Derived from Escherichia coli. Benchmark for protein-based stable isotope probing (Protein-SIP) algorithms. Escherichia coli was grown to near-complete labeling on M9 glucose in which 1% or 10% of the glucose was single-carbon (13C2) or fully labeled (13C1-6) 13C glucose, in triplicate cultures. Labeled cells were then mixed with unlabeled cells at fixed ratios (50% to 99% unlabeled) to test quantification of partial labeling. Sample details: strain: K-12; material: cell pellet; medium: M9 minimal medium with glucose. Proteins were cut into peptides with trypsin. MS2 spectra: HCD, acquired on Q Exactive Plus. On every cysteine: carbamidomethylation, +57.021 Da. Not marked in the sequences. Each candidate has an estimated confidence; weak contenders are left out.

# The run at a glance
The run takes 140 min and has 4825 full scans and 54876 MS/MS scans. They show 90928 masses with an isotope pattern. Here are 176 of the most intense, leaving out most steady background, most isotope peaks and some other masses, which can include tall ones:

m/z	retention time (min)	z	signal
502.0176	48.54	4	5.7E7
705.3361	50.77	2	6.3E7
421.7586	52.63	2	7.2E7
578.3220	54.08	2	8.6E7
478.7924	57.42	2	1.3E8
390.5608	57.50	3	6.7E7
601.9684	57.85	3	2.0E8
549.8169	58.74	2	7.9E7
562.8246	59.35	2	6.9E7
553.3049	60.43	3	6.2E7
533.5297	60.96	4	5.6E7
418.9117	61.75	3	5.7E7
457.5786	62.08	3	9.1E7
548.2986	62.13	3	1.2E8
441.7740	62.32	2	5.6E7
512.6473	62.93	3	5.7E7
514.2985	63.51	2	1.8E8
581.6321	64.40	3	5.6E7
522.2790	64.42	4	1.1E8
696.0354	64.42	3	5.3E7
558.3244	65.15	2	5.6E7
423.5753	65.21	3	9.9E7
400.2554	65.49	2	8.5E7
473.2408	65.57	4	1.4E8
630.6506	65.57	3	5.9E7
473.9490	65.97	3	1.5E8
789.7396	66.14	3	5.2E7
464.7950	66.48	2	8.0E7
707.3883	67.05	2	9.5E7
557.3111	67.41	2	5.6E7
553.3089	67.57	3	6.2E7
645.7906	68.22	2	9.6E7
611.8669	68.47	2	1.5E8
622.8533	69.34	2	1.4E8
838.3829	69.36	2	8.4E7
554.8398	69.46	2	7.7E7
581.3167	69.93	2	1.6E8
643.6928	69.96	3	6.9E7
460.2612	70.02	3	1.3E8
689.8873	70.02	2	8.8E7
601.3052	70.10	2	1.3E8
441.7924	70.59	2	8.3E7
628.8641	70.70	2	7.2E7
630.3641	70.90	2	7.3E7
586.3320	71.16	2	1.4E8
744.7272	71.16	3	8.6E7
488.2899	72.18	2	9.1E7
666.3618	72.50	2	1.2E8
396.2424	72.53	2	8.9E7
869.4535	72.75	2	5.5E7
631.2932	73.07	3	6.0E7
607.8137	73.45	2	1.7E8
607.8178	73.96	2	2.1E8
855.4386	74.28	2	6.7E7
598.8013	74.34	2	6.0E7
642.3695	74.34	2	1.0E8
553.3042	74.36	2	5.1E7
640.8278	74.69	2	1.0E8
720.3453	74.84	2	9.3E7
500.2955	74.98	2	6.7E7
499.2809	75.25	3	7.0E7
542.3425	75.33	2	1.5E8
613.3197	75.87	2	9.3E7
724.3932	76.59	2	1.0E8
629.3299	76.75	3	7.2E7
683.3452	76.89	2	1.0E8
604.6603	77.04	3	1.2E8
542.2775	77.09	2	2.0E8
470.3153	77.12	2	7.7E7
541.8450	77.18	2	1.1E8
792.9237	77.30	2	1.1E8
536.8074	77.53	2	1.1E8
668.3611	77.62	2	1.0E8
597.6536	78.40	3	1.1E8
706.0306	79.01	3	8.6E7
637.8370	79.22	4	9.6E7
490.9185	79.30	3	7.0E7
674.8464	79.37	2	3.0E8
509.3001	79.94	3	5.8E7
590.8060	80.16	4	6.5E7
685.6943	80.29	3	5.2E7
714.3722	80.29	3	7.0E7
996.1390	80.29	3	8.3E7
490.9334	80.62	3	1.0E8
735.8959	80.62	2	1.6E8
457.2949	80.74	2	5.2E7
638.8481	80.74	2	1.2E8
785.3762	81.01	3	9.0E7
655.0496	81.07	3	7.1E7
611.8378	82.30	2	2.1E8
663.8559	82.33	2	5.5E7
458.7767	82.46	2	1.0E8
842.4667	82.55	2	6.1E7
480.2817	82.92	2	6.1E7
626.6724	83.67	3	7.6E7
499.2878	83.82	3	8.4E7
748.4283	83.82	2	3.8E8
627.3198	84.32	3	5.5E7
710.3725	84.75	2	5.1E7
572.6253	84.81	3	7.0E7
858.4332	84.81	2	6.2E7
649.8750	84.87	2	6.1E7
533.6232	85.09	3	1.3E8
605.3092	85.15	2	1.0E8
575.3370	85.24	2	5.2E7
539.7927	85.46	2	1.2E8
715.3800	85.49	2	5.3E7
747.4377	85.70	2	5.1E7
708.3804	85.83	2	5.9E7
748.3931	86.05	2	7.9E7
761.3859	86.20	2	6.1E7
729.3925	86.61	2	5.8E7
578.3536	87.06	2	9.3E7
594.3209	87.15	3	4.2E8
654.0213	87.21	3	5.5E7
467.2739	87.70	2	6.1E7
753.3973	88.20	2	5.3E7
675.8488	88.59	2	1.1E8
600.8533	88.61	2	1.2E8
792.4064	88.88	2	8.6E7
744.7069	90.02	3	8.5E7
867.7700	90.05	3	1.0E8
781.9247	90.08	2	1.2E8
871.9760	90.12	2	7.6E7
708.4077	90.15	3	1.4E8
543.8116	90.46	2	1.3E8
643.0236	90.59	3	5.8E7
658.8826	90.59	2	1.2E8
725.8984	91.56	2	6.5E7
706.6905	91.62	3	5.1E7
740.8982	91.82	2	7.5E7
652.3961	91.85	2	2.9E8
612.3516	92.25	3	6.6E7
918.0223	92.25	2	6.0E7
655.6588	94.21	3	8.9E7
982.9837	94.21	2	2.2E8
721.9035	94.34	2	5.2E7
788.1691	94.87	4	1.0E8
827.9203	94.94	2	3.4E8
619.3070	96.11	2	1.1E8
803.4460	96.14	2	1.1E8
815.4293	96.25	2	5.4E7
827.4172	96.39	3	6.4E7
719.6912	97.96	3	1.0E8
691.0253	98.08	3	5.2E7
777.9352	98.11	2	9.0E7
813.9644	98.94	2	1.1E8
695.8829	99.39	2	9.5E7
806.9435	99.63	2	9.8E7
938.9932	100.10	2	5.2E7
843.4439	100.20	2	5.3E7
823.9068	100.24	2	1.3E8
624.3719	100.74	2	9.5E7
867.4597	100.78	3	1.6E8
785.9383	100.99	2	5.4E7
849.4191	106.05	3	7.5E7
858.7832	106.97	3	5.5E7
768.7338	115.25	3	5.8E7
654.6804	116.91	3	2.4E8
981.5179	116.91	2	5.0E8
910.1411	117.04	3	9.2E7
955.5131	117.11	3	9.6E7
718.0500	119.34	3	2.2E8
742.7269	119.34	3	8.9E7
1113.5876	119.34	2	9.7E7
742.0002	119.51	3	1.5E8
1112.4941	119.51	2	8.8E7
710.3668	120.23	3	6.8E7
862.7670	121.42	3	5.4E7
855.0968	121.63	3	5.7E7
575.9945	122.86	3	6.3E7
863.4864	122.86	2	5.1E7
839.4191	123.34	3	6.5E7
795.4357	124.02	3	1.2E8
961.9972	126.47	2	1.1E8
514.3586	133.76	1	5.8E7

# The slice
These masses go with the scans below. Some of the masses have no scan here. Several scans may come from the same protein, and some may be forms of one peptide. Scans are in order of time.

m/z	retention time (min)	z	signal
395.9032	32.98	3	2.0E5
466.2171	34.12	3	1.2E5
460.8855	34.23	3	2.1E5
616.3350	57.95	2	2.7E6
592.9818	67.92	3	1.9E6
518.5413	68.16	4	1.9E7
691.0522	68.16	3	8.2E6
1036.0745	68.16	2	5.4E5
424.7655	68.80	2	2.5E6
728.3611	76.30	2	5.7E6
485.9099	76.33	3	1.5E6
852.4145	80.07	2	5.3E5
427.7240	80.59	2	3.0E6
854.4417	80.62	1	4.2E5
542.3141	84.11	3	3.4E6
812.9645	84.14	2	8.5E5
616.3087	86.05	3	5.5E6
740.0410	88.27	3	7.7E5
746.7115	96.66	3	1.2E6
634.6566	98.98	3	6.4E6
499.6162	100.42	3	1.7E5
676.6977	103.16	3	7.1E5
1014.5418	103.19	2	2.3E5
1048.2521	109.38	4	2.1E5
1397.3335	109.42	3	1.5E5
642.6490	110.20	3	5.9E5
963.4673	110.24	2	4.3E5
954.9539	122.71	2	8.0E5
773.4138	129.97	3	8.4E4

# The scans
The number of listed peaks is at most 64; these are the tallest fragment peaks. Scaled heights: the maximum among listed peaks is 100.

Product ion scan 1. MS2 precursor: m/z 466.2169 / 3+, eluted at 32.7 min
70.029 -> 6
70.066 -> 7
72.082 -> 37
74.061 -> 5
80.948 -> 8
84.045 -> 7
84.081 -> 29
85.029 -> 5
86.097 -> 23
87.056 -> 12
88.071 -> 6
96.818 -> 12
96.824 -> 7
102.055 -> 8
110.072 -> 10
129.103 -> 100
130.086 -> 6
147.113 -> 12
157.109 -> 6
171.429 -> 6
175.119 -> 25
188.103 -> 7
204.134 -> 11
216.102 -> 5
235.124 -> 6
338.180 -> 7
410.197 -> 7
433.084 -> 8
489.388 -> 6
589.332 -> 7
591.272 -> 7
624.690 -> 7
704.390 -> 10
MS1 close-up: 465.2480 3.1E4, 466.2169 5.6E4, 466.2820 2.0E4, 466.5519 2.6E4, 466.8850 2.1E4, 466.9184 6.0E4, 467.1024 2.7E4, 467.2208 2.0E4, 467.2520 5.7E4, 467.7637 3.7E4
Ranking: {"NTSDKDM(ox)SGLQGK": "very likely"}
Peak labels: {"74.061": "y1^2+", "84.045": "imm. Q-NH3", "84.081": "imm. K-NH3", "86.097": "imm. L/I", "87.056": "a1", "129.103": "y1-H2O", "130.086": "y1-NH3", "147.113": "y1", "188.103": "a2", "204.134": "y2", "216.102": "b2", "589.332": "y6", "591.272": "y11^2+"}

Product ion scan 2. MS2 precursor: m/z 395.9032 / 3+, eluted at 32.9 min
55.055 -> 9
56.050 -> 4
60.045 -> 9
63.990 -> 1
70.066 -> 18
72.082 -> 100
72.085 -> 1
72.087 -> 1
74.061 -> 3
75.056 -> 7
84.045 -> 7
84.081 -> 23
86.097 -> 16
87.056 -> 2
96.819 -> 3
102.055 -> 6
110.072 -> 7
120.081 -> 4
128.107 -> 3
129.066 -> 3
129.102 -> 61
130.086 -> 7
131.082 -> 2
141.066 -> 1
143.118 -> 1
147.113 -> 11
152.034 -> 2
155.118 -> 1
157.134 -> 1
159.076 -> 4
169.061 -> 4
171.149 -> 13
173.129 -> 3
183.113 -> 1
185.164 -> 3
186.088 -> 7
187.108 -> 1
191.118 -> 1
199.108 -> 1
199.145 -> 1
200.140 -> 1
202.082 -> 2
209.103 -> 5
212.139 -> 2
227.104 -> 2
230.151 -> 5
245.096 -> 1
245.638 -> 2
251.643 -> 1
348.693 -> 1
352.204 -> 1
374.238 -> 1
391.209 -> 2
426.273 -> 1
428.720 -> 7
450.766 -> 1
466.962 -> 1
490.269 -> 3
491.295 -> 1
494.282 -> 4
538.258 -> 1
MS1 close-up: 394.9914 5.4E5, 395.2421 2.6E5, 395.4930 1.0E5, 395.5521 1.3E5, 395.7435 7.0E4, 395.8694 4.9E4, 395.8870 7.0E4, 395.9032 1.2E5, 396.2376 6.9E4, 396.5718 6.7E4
Ranking: {"VVSNANKVNLK": "very likely"}
Peak labels: {"60.045": "imm. S", "72.082": "imm. V", "74.061": "y1^2+", "84.081": "imm. K-NH3", "86.097": "imm. L/I", "87.056": "imm. N", "129.102": "y1-H2O", "130.086": "y1-NH3", "147.113": "y1", "171.149": "a2", "199.145": "b2", "348.693": "b7-NH3^2+", "374.238": "y3", "450.766": "y8^2+", "494.282": "y9^2+"}

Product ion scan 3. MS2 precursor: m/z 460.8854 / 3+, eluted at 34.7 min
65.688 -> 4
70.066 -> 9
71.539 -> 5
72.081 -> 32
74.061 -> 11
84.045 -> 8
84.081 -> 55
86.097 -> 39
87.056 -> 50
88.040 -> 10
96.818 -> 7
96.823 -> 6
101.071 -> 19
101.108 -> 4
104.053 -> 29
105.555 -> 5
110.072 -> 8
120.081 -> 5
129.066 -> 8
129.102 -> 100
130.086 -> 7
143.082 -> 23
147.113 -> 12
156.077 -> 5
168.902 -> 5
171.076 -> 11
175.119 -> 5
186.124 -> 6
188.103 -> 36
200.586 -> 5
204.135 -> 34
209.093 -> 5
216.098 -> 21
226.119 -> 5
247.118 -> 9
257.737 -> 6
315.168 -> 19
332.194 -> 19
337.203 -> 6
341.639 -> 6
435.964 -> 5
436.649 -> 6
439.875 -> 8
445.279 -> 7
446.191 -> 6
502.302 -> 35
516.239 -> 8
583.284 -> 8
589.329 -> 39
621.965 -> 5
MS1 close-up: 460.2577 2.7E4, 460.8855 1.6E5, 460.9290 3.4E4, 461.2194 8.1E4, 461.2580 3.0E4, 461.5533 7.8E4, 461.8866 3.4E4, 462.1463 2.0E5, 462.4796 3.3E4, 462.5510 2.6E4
Compared with scan 1, the neutral mass is about 15.99 Da lighter. Recurring here: scan 1's b2, y1, y1^2+, y2 and y6. Shifted by that mass, divided by the ion's charge: that scan's y11^2+ to 583.284.
Ranking: {"NTSDKDMSGLQGK": "near certain"}
Peak labels: {"74.061": "y1^2+", "84.045": "imm. Q-NH3", "84.081": "imm. K-NH3", "86.097": "imm. L/I", "87.056": "a1", "88.040": "imm. D", "101.071": "imm. Q", "101.108": "imm. K", "104.053": "imm. M", "129.102": "y1-H2O", "130.086": "y1-NH3", "147.113": "y1", "186.124": "y2-H2O", "188.103": "a2", "204.135": "y2", "216.098": "b2", "315.168": "y3-NH3", "332.194": "y3", "445.279": "y4", "446.191": "internal SDKD", "502.302": "y5", "583.284": "y11^2+", "589.329": "y6"}

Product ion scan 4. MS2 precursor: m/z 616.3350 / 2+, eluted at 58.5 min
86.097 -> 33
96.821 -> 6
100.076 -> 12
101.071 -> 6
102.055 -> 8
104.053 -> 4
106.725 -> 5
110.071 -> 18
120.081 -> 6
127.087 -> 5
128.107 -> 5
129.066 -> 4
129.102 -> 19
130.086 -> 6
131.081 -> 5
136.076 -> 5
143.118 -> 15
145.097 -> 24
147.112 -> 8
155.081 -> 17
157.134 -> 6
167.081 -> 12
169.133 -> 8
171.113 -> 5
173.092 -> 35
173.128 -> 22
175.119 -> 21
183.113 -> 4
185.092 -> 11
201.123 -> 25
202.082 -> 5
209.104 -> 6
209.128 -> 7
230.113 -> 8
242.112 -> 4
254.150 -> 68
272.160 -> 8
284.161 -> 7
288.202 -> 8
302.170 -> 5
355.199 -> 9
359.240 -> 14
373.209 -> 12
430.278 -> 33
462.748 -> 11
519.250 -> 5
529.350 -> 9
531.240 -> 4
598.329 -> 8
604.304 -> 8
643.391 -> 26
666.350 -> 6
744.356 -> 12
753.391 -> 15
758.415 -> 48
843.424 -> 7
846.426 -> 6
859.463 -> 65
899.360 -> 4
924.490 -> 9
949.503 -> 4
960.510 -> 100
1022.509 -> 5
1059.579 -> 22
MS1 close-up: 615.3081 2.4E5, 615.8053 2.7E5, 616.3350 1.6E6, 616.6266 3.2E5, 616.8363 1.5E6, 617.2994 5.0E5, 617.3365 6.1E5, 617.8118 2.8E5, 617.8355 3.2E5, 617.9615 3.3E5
Ranking: {"ATVTTDNVAALR": "near certain"}
Peak labels: {"86.097": "imm. L/I", "143.118": "internal VA-CO", "145.097": "a2", "155.081": "b2-H2O", "171.113": "internal VA", "173.092": "b2", "173.128": "internal TV-CO", "175.119": "y1", "183.113": "internal TV-H2O", "201.123": "internal TV", "254.150": "b3-H2O", "272.160": "b3", "284.161": "internal TVT-H2O", "288.202": "y2", "302.170": "internal TVT", "355.199": "b4-H2O", "359.240": "y3", "373.209": "b4", "430.278": "y4", "529.350": "y5", "643.391": "y6", "758.415": "y7", "859.463": "y8", "960.510": "y9", "1059.579": "y10"}

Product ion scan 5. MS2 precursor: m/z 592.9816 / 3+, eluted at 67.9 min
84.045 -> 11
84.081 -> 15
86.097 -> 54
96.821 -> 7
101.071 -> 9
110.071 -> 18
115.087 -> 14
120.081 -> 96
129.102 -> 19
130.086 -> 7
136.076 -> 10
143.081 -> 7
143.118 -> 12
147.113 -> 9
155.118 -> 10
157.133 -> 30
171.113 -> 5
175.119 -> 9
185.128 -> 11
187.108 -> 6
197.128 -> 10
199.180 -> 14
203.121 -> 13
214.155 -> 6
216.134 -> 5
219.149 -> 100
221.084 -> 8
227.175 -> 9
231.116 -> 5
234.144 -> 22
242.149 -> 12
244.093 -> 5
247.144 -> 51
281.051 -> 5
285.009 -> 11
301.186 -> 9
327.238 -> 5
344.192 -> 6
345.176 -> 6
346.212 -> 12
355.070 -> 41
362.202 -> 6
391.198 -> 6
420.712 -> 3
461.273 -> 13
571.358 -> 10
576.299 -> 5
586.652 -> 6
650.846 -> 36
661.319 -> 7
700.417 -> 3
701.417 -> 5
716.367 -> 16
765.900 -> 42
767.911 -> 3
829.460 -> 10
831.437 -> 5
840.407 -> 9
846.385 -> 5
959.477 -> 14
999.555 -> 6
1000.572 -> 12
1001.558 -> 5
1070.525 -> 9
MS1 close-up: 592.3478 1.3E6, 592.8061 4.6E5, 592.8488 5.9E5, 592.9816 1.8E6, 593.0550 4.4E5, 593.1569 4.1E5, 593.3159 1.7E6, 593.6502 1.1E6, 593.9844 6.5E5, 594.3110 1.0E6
Ranking: {"FVVMPGRDTVVDVQSK": "near certain"}
Peak labels: {"84.045": "imm. Q-NH3", "84.081": "imm. K-NH3", "101.071": "imm. Q", "120.081": "imm. F", "129.102": "y1-H2O", "130.086": "y1-NH3", "147.113": "y1", "203.121": "internal VM-CO", "216.134": "y2-H2O", "219.149": "a2", "231.116": "internal VM", "234.144": "y2", "247.144": "b2", "344.192": "y3-H2O", "345.176": "y3-NH3", "346.212": "b3", "362.202": "y3", "461.273": "y4", "576.299": "y5", "650.846": "y12^2+", "716.367": "y13^2+", "765.900": "y14^2+"}

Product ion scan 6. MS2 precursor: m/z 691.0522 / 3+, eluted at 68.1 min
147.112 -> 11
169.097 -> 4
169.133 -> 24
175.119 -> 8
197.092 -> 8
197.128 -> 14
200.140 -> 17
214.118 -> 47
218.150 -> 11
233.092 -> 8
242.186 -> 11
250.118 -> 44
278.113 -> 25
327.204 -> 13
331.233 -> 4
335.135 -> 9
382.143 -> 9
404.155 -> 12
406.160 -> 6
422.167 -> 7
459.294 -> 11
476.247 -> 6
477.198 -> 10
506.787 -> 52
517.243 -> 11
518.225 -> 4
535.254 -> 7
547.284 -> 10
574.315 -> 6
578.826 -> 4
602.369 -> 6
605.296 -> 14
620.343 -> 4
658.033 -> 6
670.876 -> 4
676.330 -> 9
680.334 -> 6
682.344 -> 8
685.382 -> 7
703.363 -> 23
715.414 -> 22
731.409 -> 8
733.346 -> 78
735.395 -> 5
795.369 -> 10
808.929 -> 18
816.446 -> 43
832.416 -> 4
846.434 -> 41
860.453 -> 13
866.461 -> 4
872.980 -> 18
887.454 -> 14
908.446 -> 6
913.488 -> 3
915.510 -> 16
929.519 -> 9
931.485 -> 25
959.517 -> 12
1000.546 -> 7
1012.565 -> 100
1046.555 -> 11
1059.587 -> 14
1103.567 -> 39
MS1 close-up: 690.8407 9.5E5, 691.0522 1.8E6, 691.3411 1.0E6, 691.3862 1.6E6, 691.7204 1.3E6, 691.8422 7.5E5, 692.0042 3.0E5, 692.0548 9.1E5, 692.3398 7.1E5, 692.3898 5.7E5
Ranking: {"VNLKFEEAKPVLEDQLAK": "near certain"}
Peak labels: {"147.112": "y1", "169.133": "internal PV-CO", "197.092": "b2-NH3", "197.128": "internal PV", "200.140": "y2-H2O", "214.118": "b2", "218.150": "y2", "242.186": "internal LK", "327.204": "b3", "331.233": "y3", "406.160": "internal FEE", "459.294": "y4", "477.198": "internal FEEA", "506.787": "y9^2+", "574.315": "y5", "578.826": "b10^2+", "602.369": "b5", "658.033": "y17^3+", "670.876": "y12^2+", "682.344": "internal PVLEDQ", "685.382": "parent-NH3^3+", "703.363": "y6", "731.409": "b6", "735.395": "y13^2+", "808.929": "y14^2+", "816.446": "y7", "860.453": "b7", "872.980": "y15^2+", "913.488": "b8-H2O", "915.510": "y8", "929.519": "y16^2+", "931.485": "b8", "1012.565": "y9", "1059.587": "b9"}
Likely also present: YAM(ox)IGDPTGALTR/2 at m/z 691.34, with y1 175.119, b3 382.143, y7 715.414, y9 887.454, y10 1000.546

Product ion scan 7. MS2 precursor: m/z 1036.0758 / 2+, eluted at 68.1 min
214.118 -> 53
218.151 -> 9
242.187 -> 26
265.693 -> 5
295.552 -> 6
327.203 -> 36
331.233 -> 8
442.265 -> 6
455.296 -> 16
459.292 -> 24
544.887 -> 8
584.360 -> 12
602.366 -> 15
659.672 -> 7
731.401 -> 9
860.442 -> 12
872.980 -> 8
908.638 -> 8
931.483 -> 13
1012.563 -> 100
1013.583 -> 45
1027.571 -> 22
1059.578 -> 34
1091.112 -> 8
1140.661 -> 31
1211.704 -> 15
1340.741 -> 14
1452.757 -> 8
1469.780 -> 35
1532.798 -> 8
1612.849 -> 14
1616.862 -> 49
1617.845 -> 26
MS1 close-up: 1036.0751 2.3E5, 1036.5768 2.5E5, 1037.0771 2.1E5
Same neutral mass as scan 6, in a different charge state and at about the same time. Shared peaks include that scan's b7, b8, b9, y2, y3, y4, y9 and y15^2+.
Ranking: {"VNLKFEEAKPVLEDQLAK": "near certain"}
Peak labels: {"214.118": "b2", "218.151": "y2", "242.187": "internal LK", "327.203": "b3", "331.233": "y3", "442.265": "y4-NH3", "455.296": "b4", "459.292": "y4", "584.360": "b5-H2O", "602.366": "b5", "731.401": "b6", "860.442": "b7", "872.980": "y15^2+", "931.483": "b8", "1012.563": "y9", "1027.571": "parent-NH3^2+", "1059.578": "b9", "1140.661": "y10", "1211.704": "y11", "1340.741": "y12", "1452.757": "y13-NH3", "1469.780": "y13", "1612.849": "b14", "1616.862": "y14"}

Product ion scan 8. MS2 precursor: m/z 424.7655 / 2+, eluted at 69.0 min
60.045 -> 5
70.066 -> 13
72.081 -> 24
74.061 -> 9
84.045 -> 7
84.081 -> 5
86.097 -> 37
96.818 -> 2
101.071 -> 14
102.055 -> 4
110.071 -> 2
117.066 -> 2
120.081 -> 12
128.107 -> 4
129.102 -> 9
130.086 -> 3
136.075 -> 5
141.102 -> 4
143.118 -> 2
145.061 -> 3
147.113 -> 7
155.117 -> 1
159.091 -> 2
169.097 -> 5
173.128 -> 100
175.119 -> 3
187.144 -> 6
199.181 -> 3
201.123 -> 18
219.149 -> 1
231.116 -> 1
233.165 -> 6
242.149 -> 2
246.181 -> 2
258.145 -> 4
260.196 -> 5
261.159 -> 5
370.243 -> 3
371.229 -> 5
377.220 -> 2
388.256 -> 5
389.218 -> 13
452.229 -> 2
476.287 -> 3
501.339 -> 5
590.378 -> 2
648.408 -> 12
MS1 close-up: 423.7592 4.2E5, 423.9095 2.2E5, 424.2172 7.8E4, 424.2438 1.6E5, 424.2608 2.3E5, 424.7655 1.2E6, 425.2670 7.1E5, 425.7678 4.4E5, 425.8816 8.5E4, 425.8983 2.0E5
Ranking: {"TVFLQIK": "near certain"}
Peak labels: {"72.081": "imm. V", "74.061": "a1", "84.045": "imm. Q-NH3", "84.081": "imm. K-NH3", "86.097": "imm. L/I", "101.071": "imm. Q", "120.081": "imm. F", "129.102": "y1-H2O", "130.086": "y1-NH3", "147.113": "y1", "173.128": "a2", "201.123": "b2", "233.165": "internal FL-CO", "242.149": "internal LQ", "260.196": "y2", "261.159": "internal FL", "370.243": "y3-H2O", "371.229": "y3-NH3", "388.256": "y3", "389.218": "internal FLQ", "501.339": "y4", "648.408": "y5"}

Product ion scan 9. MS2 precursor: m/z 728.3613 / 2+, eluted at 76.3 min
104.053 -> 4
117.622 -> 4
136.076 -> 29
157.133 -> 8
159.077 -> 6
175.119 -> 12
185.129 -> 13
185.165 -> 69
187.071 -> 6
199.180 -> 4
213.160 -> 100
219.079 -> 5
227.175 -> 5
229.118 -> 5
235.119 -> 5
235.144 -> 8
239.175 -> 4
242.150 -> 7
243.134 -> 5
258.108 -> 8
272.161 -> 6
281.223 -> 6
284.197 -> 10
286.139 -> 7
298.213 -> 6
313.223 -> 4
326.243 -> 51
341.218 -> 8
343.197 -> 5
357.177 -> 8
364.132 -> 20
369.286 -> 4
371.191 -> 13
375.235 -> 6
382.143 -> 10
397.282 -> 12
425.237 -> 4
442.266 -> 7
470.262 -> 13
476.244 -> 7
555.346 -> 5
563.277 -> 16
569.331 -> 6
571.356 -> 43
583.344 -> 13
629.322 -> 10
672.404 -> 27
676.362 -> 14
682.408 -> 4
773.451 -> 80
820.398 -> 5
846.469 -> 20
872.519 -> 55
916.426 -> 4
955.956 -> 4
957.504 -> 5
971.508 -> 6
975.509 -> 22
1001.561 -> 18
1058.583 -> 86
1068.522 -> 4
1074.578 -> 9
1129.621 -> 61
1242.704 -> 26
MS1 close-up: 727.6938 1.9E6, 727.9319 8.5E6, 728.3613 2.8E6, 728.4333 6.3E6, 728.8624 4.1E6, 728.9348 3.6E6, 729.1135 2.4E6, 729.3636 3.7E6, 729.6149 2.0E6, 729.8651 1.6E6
Ranking: {"MSYVEGLLSSNQK": "near certain"}
Peak labels: {"104.053": "imm. M", "136.076": "imm. Y", "219.079": "b2", "364.132": "b3-H2O", "382.143": "b3", "476.244": "y4", "563.277": "y5", "676.362": "y6", "846.469": "y8", "957.504": "y9-H2O", "975.509": "y9", "1074.578": "y10"}

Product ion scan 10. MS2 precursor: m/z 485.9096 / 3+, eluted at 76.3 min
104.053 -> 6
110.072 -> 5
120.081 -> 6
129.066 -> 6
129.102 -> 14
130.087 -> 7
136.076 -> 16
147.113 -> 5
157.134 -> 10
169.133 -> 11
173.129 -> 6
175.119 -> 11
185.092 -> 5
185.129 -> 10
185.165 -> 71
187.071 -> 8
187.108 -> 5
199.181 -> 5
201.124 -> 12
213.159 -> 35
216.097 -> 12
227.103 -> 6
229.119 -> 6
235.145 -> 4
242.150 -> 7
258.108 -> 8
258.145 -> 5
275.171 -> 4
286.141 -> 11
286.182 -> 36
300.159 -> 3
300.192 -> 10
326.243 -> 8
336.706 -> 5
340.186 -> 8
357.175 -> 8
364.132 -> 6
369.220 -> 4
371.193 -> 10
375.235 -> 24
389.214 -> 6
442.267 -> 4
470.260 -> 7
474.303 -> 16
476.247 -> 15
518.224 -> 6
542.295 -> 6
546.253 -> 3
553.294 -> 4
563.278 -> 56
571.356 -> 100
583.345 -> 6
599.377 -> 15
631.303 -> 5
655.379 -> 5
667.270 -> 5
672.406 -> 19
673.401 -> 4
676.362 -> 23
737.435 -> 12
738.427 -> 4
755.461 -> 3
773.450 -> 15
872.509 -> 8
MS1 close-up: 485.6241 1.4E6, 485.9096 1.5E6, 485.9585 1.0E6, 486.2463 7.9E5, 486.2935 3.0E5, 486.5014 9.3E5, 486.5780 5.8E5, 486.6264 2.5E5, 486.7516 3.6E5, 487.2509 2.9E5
Same neutral mass as scan 9, at another charge and at about the same time. The peaks in common include scan 9's y4, y5 and y6.
Ranking: {"MSYVEGLLSSNQK": "near certain"}
Peak labels: {"104.053": "imm. M", "129.102": "y1-H2O", "130.087": "y1-NH3", "136.076": "imm. Y", "147.113": "y1", "258.145": "y2-NH3", "275.171": "y2", "364.132": "b3-H2O", "389.214": "y3", "476.247": "y4", "546.253": "y5-NH3", "563.278": "y5", "667.270": "b6", "676.362": "y6"}

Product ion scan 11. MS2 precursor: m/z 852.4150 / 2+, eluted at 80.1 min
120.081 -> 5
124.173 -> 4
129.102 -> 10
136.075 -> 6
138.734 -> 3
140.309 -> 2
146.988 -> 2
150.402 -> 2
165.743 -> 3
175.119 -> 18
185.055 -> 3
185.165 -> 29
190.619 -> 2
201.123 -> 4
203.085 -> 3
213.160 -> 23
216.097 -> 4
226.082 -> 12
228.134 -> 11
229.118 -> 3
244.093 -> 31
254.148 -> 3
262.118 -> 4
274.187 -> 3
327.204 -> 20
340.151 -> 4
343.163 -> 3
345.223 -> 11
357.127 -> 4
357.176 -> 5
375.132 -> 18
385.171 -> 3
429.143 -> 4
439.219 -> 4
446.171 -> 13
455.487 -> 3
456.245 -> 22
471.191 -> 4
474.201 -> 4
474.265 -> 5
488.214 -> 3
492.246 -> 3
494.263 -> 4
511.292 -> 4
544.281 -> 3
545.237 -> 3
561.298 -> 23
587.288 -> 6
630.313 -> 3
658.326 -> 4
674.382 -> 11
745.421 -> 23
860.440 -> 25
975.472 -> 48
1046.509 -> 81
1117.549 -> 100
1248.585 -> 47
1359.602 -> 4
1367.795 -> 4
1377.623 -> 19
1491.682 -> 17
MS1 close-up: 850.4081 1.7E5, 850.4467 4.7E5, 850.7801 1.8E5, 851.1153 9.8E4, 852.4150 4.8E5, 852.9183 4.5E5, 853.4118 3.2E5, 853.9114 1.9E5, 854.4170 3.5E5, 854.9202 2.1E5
Ranking: {"VLNEMAADDALSEAVR": "near certain"}
Peak labels: {"175.119": "y1", "185.165": "a2", "201.123": "internal LS", "203.085": "internal MA", "213.160": "b2", "216.097": "internal NE-CO", "226.082": "internal NE-H2O", "228.134": "internal LN", "244.093": "internal NE", "274.187": "y2", "327.204": "b3", "345.223": "y3", "357.176": "internal LNE", "375.132": "internal NEM", "439.219": "b4-NH3", "446.171": "internal NEMA", "456.245": "b4", "474.265": "y4", "488.214": "internal LNEM", "544.281": "y5-NH3", "561.298": "y5", "587.288": "b5", "658.326": "b6", "674.382": "y6", "745.421": "y7", "860.440": "y8", "975.472": "y9", "1046.509": "y10", "1117.549": "y11", "1248.585": "y12", "1359.602": "b13", "1377.623": "y13", "1491.682": "y14"}

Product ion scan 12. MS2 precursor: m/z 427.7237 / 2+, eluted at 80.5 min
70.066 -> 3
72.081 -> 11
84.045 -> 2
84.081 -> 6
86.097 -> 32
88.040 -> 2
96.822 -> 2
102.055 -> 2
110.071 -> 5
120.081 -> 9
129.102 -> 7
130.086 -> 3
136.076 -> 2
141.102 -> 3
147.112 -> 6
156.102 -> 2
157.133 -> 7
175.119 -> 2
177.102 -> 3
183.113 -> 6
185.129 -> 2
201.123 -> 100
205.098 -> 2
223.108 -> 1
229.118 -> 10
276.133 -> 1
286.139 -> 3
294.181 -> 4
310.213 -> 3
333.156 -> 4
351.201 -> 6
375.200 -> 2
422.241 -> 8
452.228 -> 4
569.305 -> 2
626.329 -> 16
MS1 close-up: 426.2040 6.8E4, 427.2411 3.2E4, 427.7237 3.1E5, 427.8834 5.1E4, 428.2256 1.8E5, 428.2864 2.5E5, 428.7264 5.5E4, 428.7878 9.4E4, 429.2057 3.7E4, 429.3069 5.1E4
Ranking: {"DLGFAGFK": "near certain"}
Peak labels: {"84.081": "imm. K-NH3", "86.097": "imm. L/I", "88.040": "a1", "120.081": "imm. F", "129.102": "y1-H2O", "130.086": "y1-NH3", "147.112": "y1", "177.102": "internal GF-CO", "201.123": "a2", "205.098": "internal GF", "229.118": "b2", "276.133": "internal GFA", "286.139": "b3", "294.181": "y2", "333.156": "internal GFAG", "351.201": "y3", "422.241": "y4", "569.305": "y5", "626.329": "y6"}

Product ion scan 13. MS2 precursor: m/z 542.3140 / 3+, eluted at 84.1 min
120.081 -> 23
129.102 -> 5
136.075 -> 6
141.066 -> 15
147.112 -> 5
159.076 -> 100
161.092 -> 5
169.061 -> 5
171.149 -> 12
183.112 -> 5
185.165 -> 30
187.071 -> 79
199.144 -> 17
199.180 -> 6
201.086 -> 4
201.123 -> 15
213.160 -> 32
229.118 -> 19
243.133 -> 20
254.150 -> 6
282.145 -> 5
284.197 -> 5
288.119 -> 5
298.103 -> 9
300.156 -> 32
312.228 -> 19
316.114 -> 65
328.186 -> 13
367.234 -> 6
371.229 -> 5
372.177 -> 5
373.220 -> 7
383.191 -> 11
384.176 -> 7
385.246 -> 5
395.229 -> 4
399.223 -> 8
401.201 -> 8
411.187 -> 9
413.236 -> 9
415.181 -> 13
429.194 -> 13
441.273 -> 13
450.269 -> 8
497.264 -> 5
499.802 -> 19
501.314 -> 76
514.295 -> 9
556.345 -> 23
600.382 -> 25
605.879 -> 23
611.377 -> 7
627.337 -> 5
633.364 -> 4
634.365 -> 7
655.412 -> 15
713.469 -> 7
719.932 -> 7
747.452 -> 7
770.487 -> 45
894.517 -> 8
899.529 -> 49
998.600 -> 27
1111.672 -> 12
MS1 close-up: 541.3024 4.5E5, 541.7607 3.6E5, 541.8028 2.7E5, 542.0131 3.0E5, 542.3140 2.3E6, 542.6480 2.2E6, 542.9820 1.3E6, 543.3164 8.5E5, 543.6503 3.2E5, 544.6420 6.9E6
Ranking: {"DAEVVLVEGLVPTRK": "near certain"}
Peak labels: {"129.102": "y1-H2O", "147.112": "y1", "159.076": "a2", "169.061": "b2-H2O", "171.149": "internal VV-CO", "185.165": "internal VL-CO", "187.071": "b2", "199.144": "internal VV", "201.086": "internal AE", "201.123": "internal EV-CO", "213.160": "internal VL", "229.118": "internal EV", "282.145": "internal AEV-H2O", "288.119": "a3", "298.103": "b3-H2O", "300.156": "internal AEV", "312.228": "internal VVL", "316.114": "b3", "328.186": "internal EVV", "367.234": "internal GLVP", "399.223": "internal AEVV", "415.181": "b4", "441.273": "internal EVVL", "450.269": "y8^2+", "499.802": "y9^2+", "501.314": "y4", "556.345": "y10^2+", "600.382": "y5", "605.879": "y11^2+", "627.337": "b6", "655.412": "y12^2+", "713.469": "y6", "719.932": "y13^2+", "770.487": "y7", "899.529": "y8", "998.600": "y9", "1111.672": "y10"}

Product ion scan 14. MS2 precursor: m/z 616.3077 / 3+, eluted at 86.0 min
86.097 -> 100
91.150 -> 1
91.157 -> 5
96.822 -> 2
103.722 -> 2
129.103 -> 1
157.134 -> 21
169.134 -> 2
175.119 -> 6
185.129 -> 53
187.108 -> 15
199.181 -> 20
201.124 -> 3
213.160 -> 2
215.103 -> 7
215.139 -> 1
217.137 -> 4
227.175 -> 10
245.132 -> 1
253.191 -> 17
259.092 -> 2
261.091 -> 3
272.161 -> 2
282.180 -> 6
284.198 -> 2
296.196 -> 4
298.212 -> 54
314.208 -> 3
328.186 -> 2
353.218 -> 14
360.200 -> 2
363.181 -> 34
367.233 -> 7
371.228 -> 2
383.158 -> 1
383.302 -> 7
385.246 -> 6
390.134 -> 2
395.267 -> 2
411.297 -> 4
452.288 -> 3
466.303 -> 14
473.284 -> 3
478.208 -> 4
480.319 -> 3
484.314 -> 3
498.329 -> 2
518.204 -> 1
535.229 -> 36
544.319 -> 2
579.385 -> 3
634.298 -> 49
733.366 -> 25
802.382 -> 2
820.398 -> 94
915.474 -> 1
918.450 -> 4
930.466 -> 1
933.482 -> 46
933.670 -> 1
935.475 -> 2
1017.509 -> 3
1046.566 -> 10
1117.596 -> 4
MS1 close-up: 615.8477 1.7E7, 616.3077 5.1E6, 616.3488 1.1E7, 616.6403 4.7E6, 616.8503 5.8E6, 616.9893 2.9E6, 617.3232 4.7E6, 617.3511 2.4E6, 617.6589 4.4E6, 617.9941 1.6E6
Ranking: {"DVLMEEIVANYHANTK": "very likely"}
Peak labels: {"86.097": "imm. L/I", "129.103": "y1-H2O", "187.108": "a2", "215.103": "b2", "284.198": "internal IVA", "328.186": "b3", "390.134": "internal MEE", "733.366": "y6", "918.450": "y8", "1017.509": "y9"}
Likely also present: LAIISVVGDGMR/2 at m/z 615.85, with y1 175.119, b2 185.129, b3 298.212, y3 363.181, b4 411.297, y4 478.208, b5 498.329, y5 535.229, y6 634.298, y8 820.398, y9 933.482, y10 1046.566, y11 1117.596

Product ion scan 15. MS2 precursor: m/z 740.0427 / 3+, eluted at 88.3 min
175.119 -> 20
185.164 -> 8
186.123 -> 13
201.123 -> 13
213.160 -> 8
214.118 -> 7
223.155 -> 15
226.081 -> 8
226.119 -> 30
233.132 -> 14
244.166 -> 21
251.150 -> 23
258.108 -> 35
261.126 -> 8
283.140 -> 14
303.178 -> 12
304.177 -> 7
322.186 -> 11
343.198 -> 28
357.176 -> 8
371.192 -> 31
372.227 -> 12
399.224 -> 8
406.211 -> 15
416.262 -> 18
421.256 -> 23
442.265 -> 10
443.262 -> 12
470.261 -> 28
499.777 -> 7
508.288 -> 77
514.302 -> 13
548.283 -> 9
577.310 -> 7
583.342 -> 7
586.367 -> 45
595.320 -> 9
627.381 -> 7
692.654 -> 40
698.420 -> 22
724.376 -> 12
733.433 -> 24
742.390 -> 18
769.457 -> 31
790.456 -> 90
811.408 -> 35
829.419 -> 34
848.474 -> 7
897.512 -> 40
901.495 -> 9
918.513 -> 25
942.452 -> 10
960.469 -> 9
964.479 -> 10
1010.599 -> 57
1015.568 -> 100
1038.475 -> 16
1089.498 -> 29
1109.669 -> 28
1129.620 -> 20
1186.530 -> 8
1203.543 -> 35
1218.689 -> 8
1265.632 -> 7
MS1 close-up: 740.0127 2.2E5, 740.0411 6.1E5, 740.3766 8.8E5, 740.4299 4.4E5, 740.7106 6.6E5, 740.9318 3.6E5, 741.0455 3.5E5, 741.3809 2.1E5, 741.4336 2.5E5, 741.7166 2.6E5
Ranking: {"HLAVSSFSMENPQGFGLLQR": "near certain"}
Peak labels: {"175.119": "y1", "223.155": "a2", "226.119": "internal PQ", "251.150": "b2", "283.140": "internal PQG", "303.178": "y2", "304.177": "b3-H2O", "322.186": "b3", "406.211": "b8-H2O^2+", "416.262": "y3", "421.256": "b4", "499.777": "y9-NH3^2+", "508.288": "b5", "577.310": "b6-H2O", "586.367": "y5", "595.320": "b6", "724.376": "b7-H2O", "733.433": "y6", "742.390": "b7", "790.456": "y7", "811.408": "b8-H2O", "829.419": "b8", "901.495": "y8-NH3", "918.513": "y8", "942.452": "b9-H2O", "960.469": "b9", "1015.568": "y9", "1089.498": "b10", "1129.620": "y10", "1186.530": "b11-NH3", "1203.543": "b11"}
Likely also present: AADIVLQAAIAAGAPK/2 at m/z 740.43, with y2 244.166, b3 258.108, b4 371.192, y5 443.262, b5 470.261, y6 514.302, b6 583.342, y7 627.381, y8 698.420, y9 769.457, y10 897.512, y11 1010.599, y12 1109.669

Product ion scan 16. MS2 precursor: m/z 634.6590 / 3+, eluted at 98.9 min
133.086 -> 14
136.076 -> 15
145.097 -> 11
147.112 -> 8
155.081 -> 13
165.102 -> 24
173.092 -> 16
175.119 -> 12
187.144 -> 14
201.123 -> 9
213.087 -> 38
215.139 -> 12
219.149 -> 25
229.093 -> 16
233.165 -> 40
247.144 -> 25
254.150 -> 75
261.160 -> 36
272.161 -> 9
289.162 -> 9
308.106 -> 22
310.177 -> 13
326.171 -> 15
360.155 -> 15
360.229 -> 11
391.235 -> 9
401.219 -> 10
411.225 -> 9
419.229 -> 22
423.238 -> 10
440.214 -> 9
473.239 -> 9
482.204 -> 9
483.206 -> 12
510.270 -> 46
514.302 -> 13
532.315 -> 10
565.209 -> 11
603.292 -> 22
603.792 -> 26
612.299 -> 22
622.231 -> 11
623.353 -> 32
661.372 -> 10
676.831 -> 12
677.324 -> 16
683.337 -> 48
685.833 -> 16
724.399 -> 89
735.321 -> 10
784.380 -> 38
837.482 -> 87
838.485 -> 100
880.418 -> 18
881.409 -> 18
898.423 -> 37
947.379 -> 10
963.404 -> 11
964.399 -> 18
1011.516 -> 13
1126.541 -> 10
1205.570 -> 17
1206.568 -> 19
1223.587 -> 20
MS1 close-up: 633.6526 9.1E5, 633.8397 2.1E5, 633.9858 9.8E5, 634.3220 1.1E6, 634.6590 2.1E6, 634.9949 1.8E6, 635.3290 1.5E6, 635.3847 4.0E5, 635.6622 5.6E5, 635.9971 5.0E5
Ranking: {"ATVFIFPDLNTGNTTYK": "near certain"}
Peak labels: {"136.076": "imm. Y", "145.097": "a2", "147.112": "y1", "155.081": "b2-H2O", "173.092": "b2", "201.123": "internal TV", "213.087": "internal PD", "219.149": "internal VF-CO", "233.165": "internal FI-CO", "247.144": "internal VF", "254.150": "b3-H2O", "261.160": "internal FI", "272.161": "b3", "310.177": "y2", "326.171": "internal PDL", "360.155": "internal FPD", "360.229": "internal VFI", "391.235": "a4", "401.219": "b4-H2O", "411.225": "y3", "419.229": "b4", "440.214": "internal PDLN", "473.239": "internal IFPD", "514.302": "b5-H2O", "532.315": "b5", "603.292": "y11-H2O^2+", "603.792": "y11-NH3^2+", "612.299": "y11^2+", "661.372": "b6-H2O", "676.831": "y12-H2O^2+", "677.324": "y12-NH3^2+", "683.337": "y6", "685.833": "y12^2+", "784.380": "y7", "880.418": "y8-H2O", "881.409": "y8-NH3", "898.423": "y8", "1011.516": "y9", "1126.541": "y10", "1205.570": "y11-H2O", "1206.568": "y11-NH3", "1223.587": "y11"}

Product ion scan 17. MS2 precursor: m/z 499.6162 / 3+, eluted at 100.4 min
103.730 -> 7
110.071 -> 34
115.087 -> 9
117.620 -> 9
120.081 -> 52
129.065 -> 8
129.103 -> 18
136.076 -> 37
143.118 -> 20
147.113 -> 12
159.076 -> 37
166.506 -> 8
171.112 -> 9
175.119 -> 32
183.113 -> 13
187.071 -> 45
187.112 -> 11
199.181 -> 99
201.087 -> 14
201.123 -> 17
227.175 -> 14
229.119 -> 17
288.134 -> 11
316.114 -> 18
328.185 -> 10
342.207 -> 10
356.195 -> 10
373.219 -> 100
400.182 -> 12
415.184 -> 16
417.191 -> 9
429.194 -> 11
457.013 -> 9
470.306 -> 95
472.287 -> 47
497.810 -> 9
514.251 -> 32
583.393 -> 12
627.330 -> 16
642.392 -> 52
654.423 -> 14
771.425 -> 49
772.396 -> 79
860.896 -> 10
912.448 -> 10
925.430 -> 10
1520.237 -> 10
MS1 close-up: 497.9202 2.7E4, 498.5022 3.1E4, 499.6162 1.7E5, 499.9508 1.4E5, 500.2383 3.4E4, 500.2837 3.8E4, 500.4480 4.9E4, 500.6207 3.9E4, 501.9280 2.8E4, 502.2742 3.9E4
Compared with scan 13, the neutral mass is about 128.09 Da lighter. Recurring here: scan 13's b2, b3, b4 and b6. Moved by the same mass: that scan's y4 to 373.219 (y3 here), y5 to 472.287 (y4 here), y7 to 642.392 (y6 here).
Ranking: {"DAEVVLVEGLVPTR": "near certain"}
Peak labels: {"159.076": "a2", "175.119": "y1", "187.071": "b2", "187.112": "y3^2+", "316.114": "b3", "328.185": "internal EVV", "356.195": "y3-NH3", "373.219": "y3", "415.184": "b4", "472.287": "y4", "514.251": "b5", "627.330": "b6", "642.392": "y6"}

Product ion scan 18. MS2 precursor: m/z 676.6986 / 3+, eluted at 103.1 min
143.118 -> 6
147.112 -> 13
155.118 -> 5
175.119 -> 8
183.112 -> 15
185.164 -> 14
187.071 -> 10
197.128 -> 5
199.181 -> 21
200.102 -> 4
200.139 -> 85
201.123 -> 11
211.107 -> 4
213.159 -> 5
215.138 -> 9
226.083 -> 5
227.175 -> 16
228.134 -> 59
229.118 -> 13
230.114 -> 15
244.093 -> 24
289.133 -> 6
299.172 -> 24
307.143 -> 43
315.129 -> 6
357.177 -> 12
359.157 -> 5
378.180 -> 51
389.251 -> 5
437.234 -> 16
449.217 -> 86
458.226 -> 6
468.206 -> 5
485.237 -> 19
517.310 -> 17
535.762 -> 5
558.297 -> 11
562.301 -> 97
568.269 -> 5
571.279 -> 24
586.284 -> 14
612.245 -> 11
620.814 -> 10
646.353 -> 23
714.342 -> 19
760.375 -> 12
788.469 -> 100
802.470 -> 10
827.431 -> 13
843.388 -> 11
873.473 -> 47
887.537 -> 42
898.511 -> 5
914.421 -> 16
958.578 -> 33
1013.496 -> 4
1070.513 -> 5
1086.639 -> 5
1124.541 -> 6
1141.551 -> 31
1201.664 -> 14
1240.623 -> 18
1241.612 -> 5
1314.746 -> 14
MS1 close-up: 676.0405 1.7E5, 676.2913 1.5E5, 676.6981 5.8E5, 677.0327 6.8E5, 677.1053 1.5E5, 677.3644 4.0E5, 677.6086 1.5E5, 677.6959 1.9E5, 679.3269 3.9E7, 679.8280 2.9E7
Ranking: {"NLAGETQLDQAVILIAACK": "near certain"}
Peak labels: {"147.112": "y1", "185.164": "internal VI-CO", "187.071": "internal GE", "199.181": "internal IL-CO", "200.102": "internal QA", "200.139": "a2", "201.123": "internal LD-CO", "211.107": "b2-NH3", "213.159": "internal VI", "227.175": "internal IL", "228.134": "b2", "229.118": "internal LD", "230.114": "internal TQ", "244.093": "internal DQ", "289.133": "y2-H2O", "299.172": "b3", "307.143": "y2", "315.129": "internal DQA", "357.177": "internal QLD", "359.157": "internal ETQ", "378.180": "y3", "449.217": "y4", "458.226": "internal TQLD", "468.206": "b5-NH3", "485.237": "b5", "562.301": "y5", "568.269": "b6-H2O", "586.284": "b6", "714.342": "b7", "788.469": "y7", "827.431": "b8", "887.537": "y8", "958.578": "y9", "1070.513": "b10", "1086.639": "y10", "1141.551": "b11", "1201.664": "y11", "1240.623": "b12", "1314.746": "y12"}

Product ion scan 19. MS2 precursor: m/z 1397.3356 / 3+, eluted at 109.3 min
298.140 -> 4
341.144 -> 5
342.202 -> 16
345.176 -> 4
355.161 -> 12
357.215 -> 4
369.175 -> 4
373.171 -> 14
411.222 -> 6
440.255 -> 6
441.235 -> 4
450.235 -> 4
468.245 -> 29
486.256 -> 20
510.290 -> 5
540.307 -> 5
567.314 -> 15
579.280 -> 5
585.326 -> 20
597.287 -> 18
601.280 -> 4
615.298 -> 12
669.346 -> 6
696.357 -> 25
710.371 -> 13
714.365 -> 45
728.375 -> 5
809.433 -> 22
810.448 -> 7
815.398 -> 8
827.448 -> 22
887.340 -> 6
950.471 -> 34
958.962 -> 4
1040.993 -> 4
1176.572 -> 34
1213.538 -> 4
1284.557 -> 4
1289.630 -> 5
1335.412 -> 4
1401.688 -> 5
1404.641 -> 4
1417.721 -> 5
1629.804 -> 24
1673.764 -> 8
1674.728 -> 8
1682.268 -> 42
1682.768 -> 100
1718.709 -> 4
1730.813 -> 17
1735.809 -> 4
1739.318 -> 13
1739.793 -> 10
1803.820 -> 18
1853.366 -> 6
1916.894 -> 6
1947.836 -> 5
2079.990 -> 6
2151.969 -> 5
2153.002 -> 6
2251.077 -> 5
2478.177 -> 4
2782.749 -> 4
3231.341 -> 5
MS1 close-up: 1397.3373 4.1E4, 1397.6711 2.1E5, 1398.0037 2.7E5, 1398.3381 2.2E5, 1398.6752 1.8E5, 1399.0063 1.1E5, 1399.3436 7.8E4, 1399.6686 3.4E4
Ranking: {"GSVELVEIPTNDETNDNIVAYWTPDQLPEPGKEMNFK": "very likely"}
Peak labels: {"341.144": "internal PDQ", "342.202": "internal VEL", "345.176": "a4", "355.161": "b4-H2O", "373.171": "b4", "441.235": "internal EIPT", "468.245": "b5-H2O", "486.256": "b5", "567.314": "b6-H2O", "585.326": "b6", "696.357": "b7-H2O", "714.365": "b7", "809.433": "b8-H2O", "815.398": "y14^2+", "827.448": "b8", "950.471": "y8", "958.962": "y16^2+", "1176.572": "y10", "1289.630": "y11", "1417.721": "y12", "1629.804": "y14", "1673.764": "y29-NH3^2+", "1682.268": "y29^2+", "1682.768": "y29^2+ isotope", "1730.813": "y15", "1916.894": "y16", "2079.990": "y17"}

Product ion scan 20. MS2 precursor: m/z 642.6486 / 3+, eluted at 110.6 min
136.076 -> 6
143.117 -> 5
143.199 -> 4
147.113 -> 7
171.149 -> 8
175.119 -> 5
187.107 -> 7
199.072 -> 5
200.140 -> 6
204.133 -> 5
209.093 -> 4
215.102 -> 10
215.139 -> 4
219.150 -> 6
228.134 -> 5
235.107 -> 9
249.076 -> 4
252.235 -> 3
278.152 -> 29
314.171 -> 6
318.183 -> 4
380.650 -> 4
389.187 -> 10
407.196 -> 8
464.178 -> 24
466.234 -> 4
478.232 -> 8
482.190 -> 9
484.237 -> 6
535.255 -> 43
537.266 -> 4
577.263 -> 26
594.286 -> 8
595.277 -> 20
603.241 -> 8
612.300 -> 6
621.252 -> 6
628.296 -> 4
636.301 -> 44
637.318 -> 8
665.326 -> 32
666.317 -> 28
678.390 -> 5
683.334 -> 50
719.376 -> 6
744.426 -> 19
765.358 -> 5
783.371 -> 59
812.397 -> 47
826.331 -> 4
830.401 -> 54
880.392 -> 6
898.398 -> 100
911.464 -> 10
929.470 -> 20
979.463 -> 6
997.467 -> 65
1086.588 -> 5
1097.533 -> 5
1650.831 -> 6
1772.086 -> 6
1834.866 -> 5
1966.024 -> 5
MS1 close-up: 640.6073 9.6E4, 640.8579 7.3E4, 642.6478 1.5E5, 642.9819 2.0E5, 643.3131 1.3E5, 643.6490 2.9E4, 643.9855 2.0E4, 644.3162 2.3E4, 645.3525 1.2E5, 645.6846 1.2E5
Ranking: {"QPDGTIAFVVDFTGAEMK": "near certain"}
Peak labels: {"147.113": "y1", "187.107": "internal VD-CO", "209.093": "b2-NH3", "215.102": "internal VD", "215.139": "internal TI", "278.152": "y2", "314.171": "internal VVD", "318.183": "internal AFV", "389.187": "y3-H2O", "407.196": "y3", "478.232": "y4", "482.190": "b5-NH3", "484.237": "internal PDGTI", "535.255": "y5", "594.286": "b6-H2O", "595.277": "b6-NH3", "612.300": "b6", "636.301": "y6", "665.326": "b7-H2O", "683.334": "b7", "765.358": "y7-H2O", "783.371": "y7", "812.397": "b8-H2O", "830.401": "b8", "880.392": "y8-H2O", "898.398": "y8", "911.464": "b9-H2O", "929.470": "b9", "979.463": "y9-H2O", "997.467": "y9"}

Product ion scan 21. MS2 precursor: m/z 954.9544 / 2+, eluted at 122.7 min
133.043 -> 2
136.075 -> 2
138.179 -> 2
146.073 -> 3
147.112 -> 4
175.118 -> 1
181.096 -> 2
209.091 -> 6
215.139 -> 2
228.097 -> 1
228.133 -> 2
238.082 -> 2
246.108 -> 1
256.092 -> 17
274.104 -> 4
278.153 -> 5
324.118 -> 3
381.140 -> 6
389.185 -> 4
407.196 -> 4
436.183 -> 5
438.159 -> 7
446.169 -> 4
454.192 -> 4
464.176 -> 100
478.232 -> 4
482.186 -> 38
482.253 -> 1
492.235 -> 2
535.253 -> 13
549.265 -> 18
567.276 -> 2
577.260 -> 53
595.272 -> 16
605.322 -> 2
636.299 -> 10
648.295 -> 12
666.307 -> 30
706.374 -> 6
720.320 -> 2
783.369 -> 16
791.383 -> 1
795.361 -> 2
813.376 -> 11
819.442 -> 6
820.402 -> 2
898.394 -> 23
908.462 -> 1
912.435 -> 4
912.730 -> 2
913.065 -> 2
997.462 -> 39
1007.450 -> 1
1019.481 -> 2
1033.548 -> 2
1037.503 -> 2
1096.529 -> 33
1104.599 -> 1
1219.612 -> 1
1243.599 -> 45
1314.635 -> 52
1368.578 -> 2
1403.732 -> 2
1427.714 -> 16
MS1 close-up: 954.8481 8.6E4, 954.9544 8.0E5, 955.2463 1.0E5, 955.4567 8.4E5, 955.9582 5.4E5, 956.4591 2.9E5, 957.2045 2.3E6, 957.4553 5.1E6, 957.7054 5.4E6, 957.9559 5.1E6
Compared with scan 20, the neutral mass is about 17.03 Da lighter. Recurring here: that scan's y2, y3, y4, y5, y6, y7, y8 and y9. Moved by the same mass: scan 20's b6 to 595.272, b7 to 666.307, b8 to 813.376, b9 to 912.435.
Ranking: {"(pyro)-QPDGTIAFVVDFTGAEMK": "near certain"}
Peak labels: {"147.112": "y1", "181.096": "a2", "209.091": "b2", "215.139": "internal TI", "256.092": "internal DGT-H2O", "274.104": "internal DGT", "278.153": "y2", "324.118": "b3", "381.140": "b4", "389.185": "y3-H2O", "407.196": "y3", "454.192": "a5", "464.176": "b5-H2O", "478.232": "y4", "482.186": "b5", "535.253": "y5", "567.276": "a6", "577.260": "b6-H2O", "595.272": "b6", "636.299": "y6", "648.295": "b7-H2O", "666.307": "b7", "783.369": "y7", "795.361": "b8-H2O", "813.376": "b8", "898.394": "y8", "912.435": "b9", "997.462": "y9", "1096.529": "y10", "1243.599": "y11", "1314.635": "y12", "1427.714": "y13"}

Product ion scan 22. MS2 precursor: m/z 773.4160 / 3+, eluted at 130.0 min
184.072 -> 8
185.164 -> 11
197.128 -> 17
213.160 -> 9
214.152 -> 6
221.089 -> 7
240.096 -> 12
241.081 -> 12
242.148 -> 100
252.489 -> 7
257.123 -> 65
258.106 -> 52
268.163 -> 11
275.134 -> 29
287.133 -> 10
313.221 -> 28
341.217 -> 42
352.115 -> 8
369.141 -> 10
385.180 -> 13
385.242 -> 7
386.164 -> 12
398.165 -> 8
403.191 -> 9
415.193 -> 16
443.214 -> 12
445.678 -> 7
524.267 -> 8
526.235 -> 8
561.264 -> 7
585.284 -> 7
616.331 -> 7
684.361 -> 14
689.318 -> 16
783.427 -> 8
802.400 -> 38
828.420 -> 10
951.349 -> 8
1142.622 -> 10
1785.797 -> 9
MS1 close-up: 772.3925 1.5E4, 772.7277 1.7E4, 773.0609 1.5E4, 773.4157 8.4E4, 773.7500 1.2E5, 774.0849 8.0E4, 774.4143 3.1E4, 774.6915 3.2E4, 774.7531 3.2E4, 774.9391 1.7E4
Ranking: {"GALVDDIVYTIALTAIQSAQQQ": "very likely"}
Peak labels: {"185.164": "internal LV-CO", "213.160": "internal LV", "214.152": "a3", "242.148": "b3", "257.123": "y2-H2O", "258.106": "y2-NH3", "275.134": "y2", "287.133": "internal QSA", "313.221": "a4", "341.217": "b4", "385.180": "y3-H2O", "386.164": "y3-NH3", "403.191": "y3", "415.193": "internal QSAQ", "443.214": "internal LVDD", "561.264": "y5", "684.361": "b7", "689.318": "y6", "783.427": "b8", "802.400": "y7", "1142.622": "b11-H2O"}

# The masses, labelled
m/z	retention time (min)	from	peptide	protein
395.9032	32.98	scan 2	VVSNANKVNLK	traT
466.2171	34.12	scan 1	NTSDKDM(ox)SGLQGK	traT
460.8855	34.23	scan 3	NTSDKDMSGLQGK	traT
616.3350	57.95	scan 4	ATVTTDNVAALR	traT
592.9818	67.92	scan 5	FVVMPGRDTVVDVQSK	mdoG
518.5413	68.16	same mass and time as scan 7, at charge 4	VNLKFEEAKPVLEDQLAK	traT
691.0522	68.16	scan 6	VNLKFEEAKPVLEDQLAK	traT
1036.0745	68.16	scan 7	VNLKFEEAKPVLEDQLAK	traT
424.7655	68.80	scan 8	TVFLQIK	traT
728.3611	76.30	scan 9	MSYVEGLLSSNQK	pta
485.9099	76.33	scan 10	MSYVEGLLSSNQK	pta
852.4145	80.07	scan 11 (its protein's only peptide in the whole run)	VLNEMAADDALSEAVR	yaeP (rests on one peptide)
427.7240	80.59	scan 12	DLGFAGFK	mdoG
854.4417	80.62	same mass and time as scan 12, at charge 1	DLGFAGFK	mdoG
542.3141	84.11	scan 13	DAEVVLVEGLVPTRK	pta
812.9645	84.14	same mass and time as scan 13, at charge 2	DAEVVLVEGLVPTRK	pta
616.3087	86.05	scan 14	DVLMEEIVANYHANTK	pta
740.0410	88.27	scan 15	HLAVSSFSMENPQGFGLLQR	mdoG
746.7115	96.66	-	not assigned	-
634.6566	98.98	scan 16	ATVFIFPDLNTGNTTYK	pta
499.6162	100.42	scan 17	DAEVVLVEGLVPTR	pta
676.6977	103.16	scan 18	NLAGETQLDQAVILIAACK	waaF
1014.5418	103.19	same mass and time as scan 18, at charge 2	NLAGETQLDQAVILIAACK	waaF
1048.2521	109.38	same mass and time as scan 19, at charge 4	GSVELVEIPTNDETNDNIVAYWTPDQLPEPGKEMNFK	mdoG
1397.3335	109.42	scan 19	GSVELVEIPTNDETNDNIVAYWTPDQLPEPGKEMNFK	mdoG
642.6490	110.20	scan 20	QPDGTIAFVVDFTGAEMK	mdoG
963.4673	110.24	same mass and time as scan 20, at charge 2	QPDGTIAFVVDFTGAEMK	mdoG
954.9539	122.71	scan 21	(pyro)-QPDGTIAFVVDFTGAEMK	mdoG
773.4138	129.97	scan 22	GALVDDIVYTIALTAIQSAQQQ	pta

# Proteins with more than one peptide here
- Scans 1, 2, 3, 4, 6, 7 and 8: 5 peptides of TraT complement resistance protein (traT, P13979). These scans cover residues 53-72, 179-190 and 214-238 of its 244 residues.
- Scans 5, 12, 15, 19, 20 and 21: 5 peptides of Glucans biosynthesis protein G (mdoG, P67556). These scans cover residues 127-134, 220-235, 296-315, 346-382 and 420-437 of its 511 residues.
- Scans 9, 10, 13, 14, 16, 17 and 22: 6 peptides of Phosphate acetyltransferase (pta, P0A9M8). These scans cover residues 72-115, 649-665 and 693-714 of its 714 residues.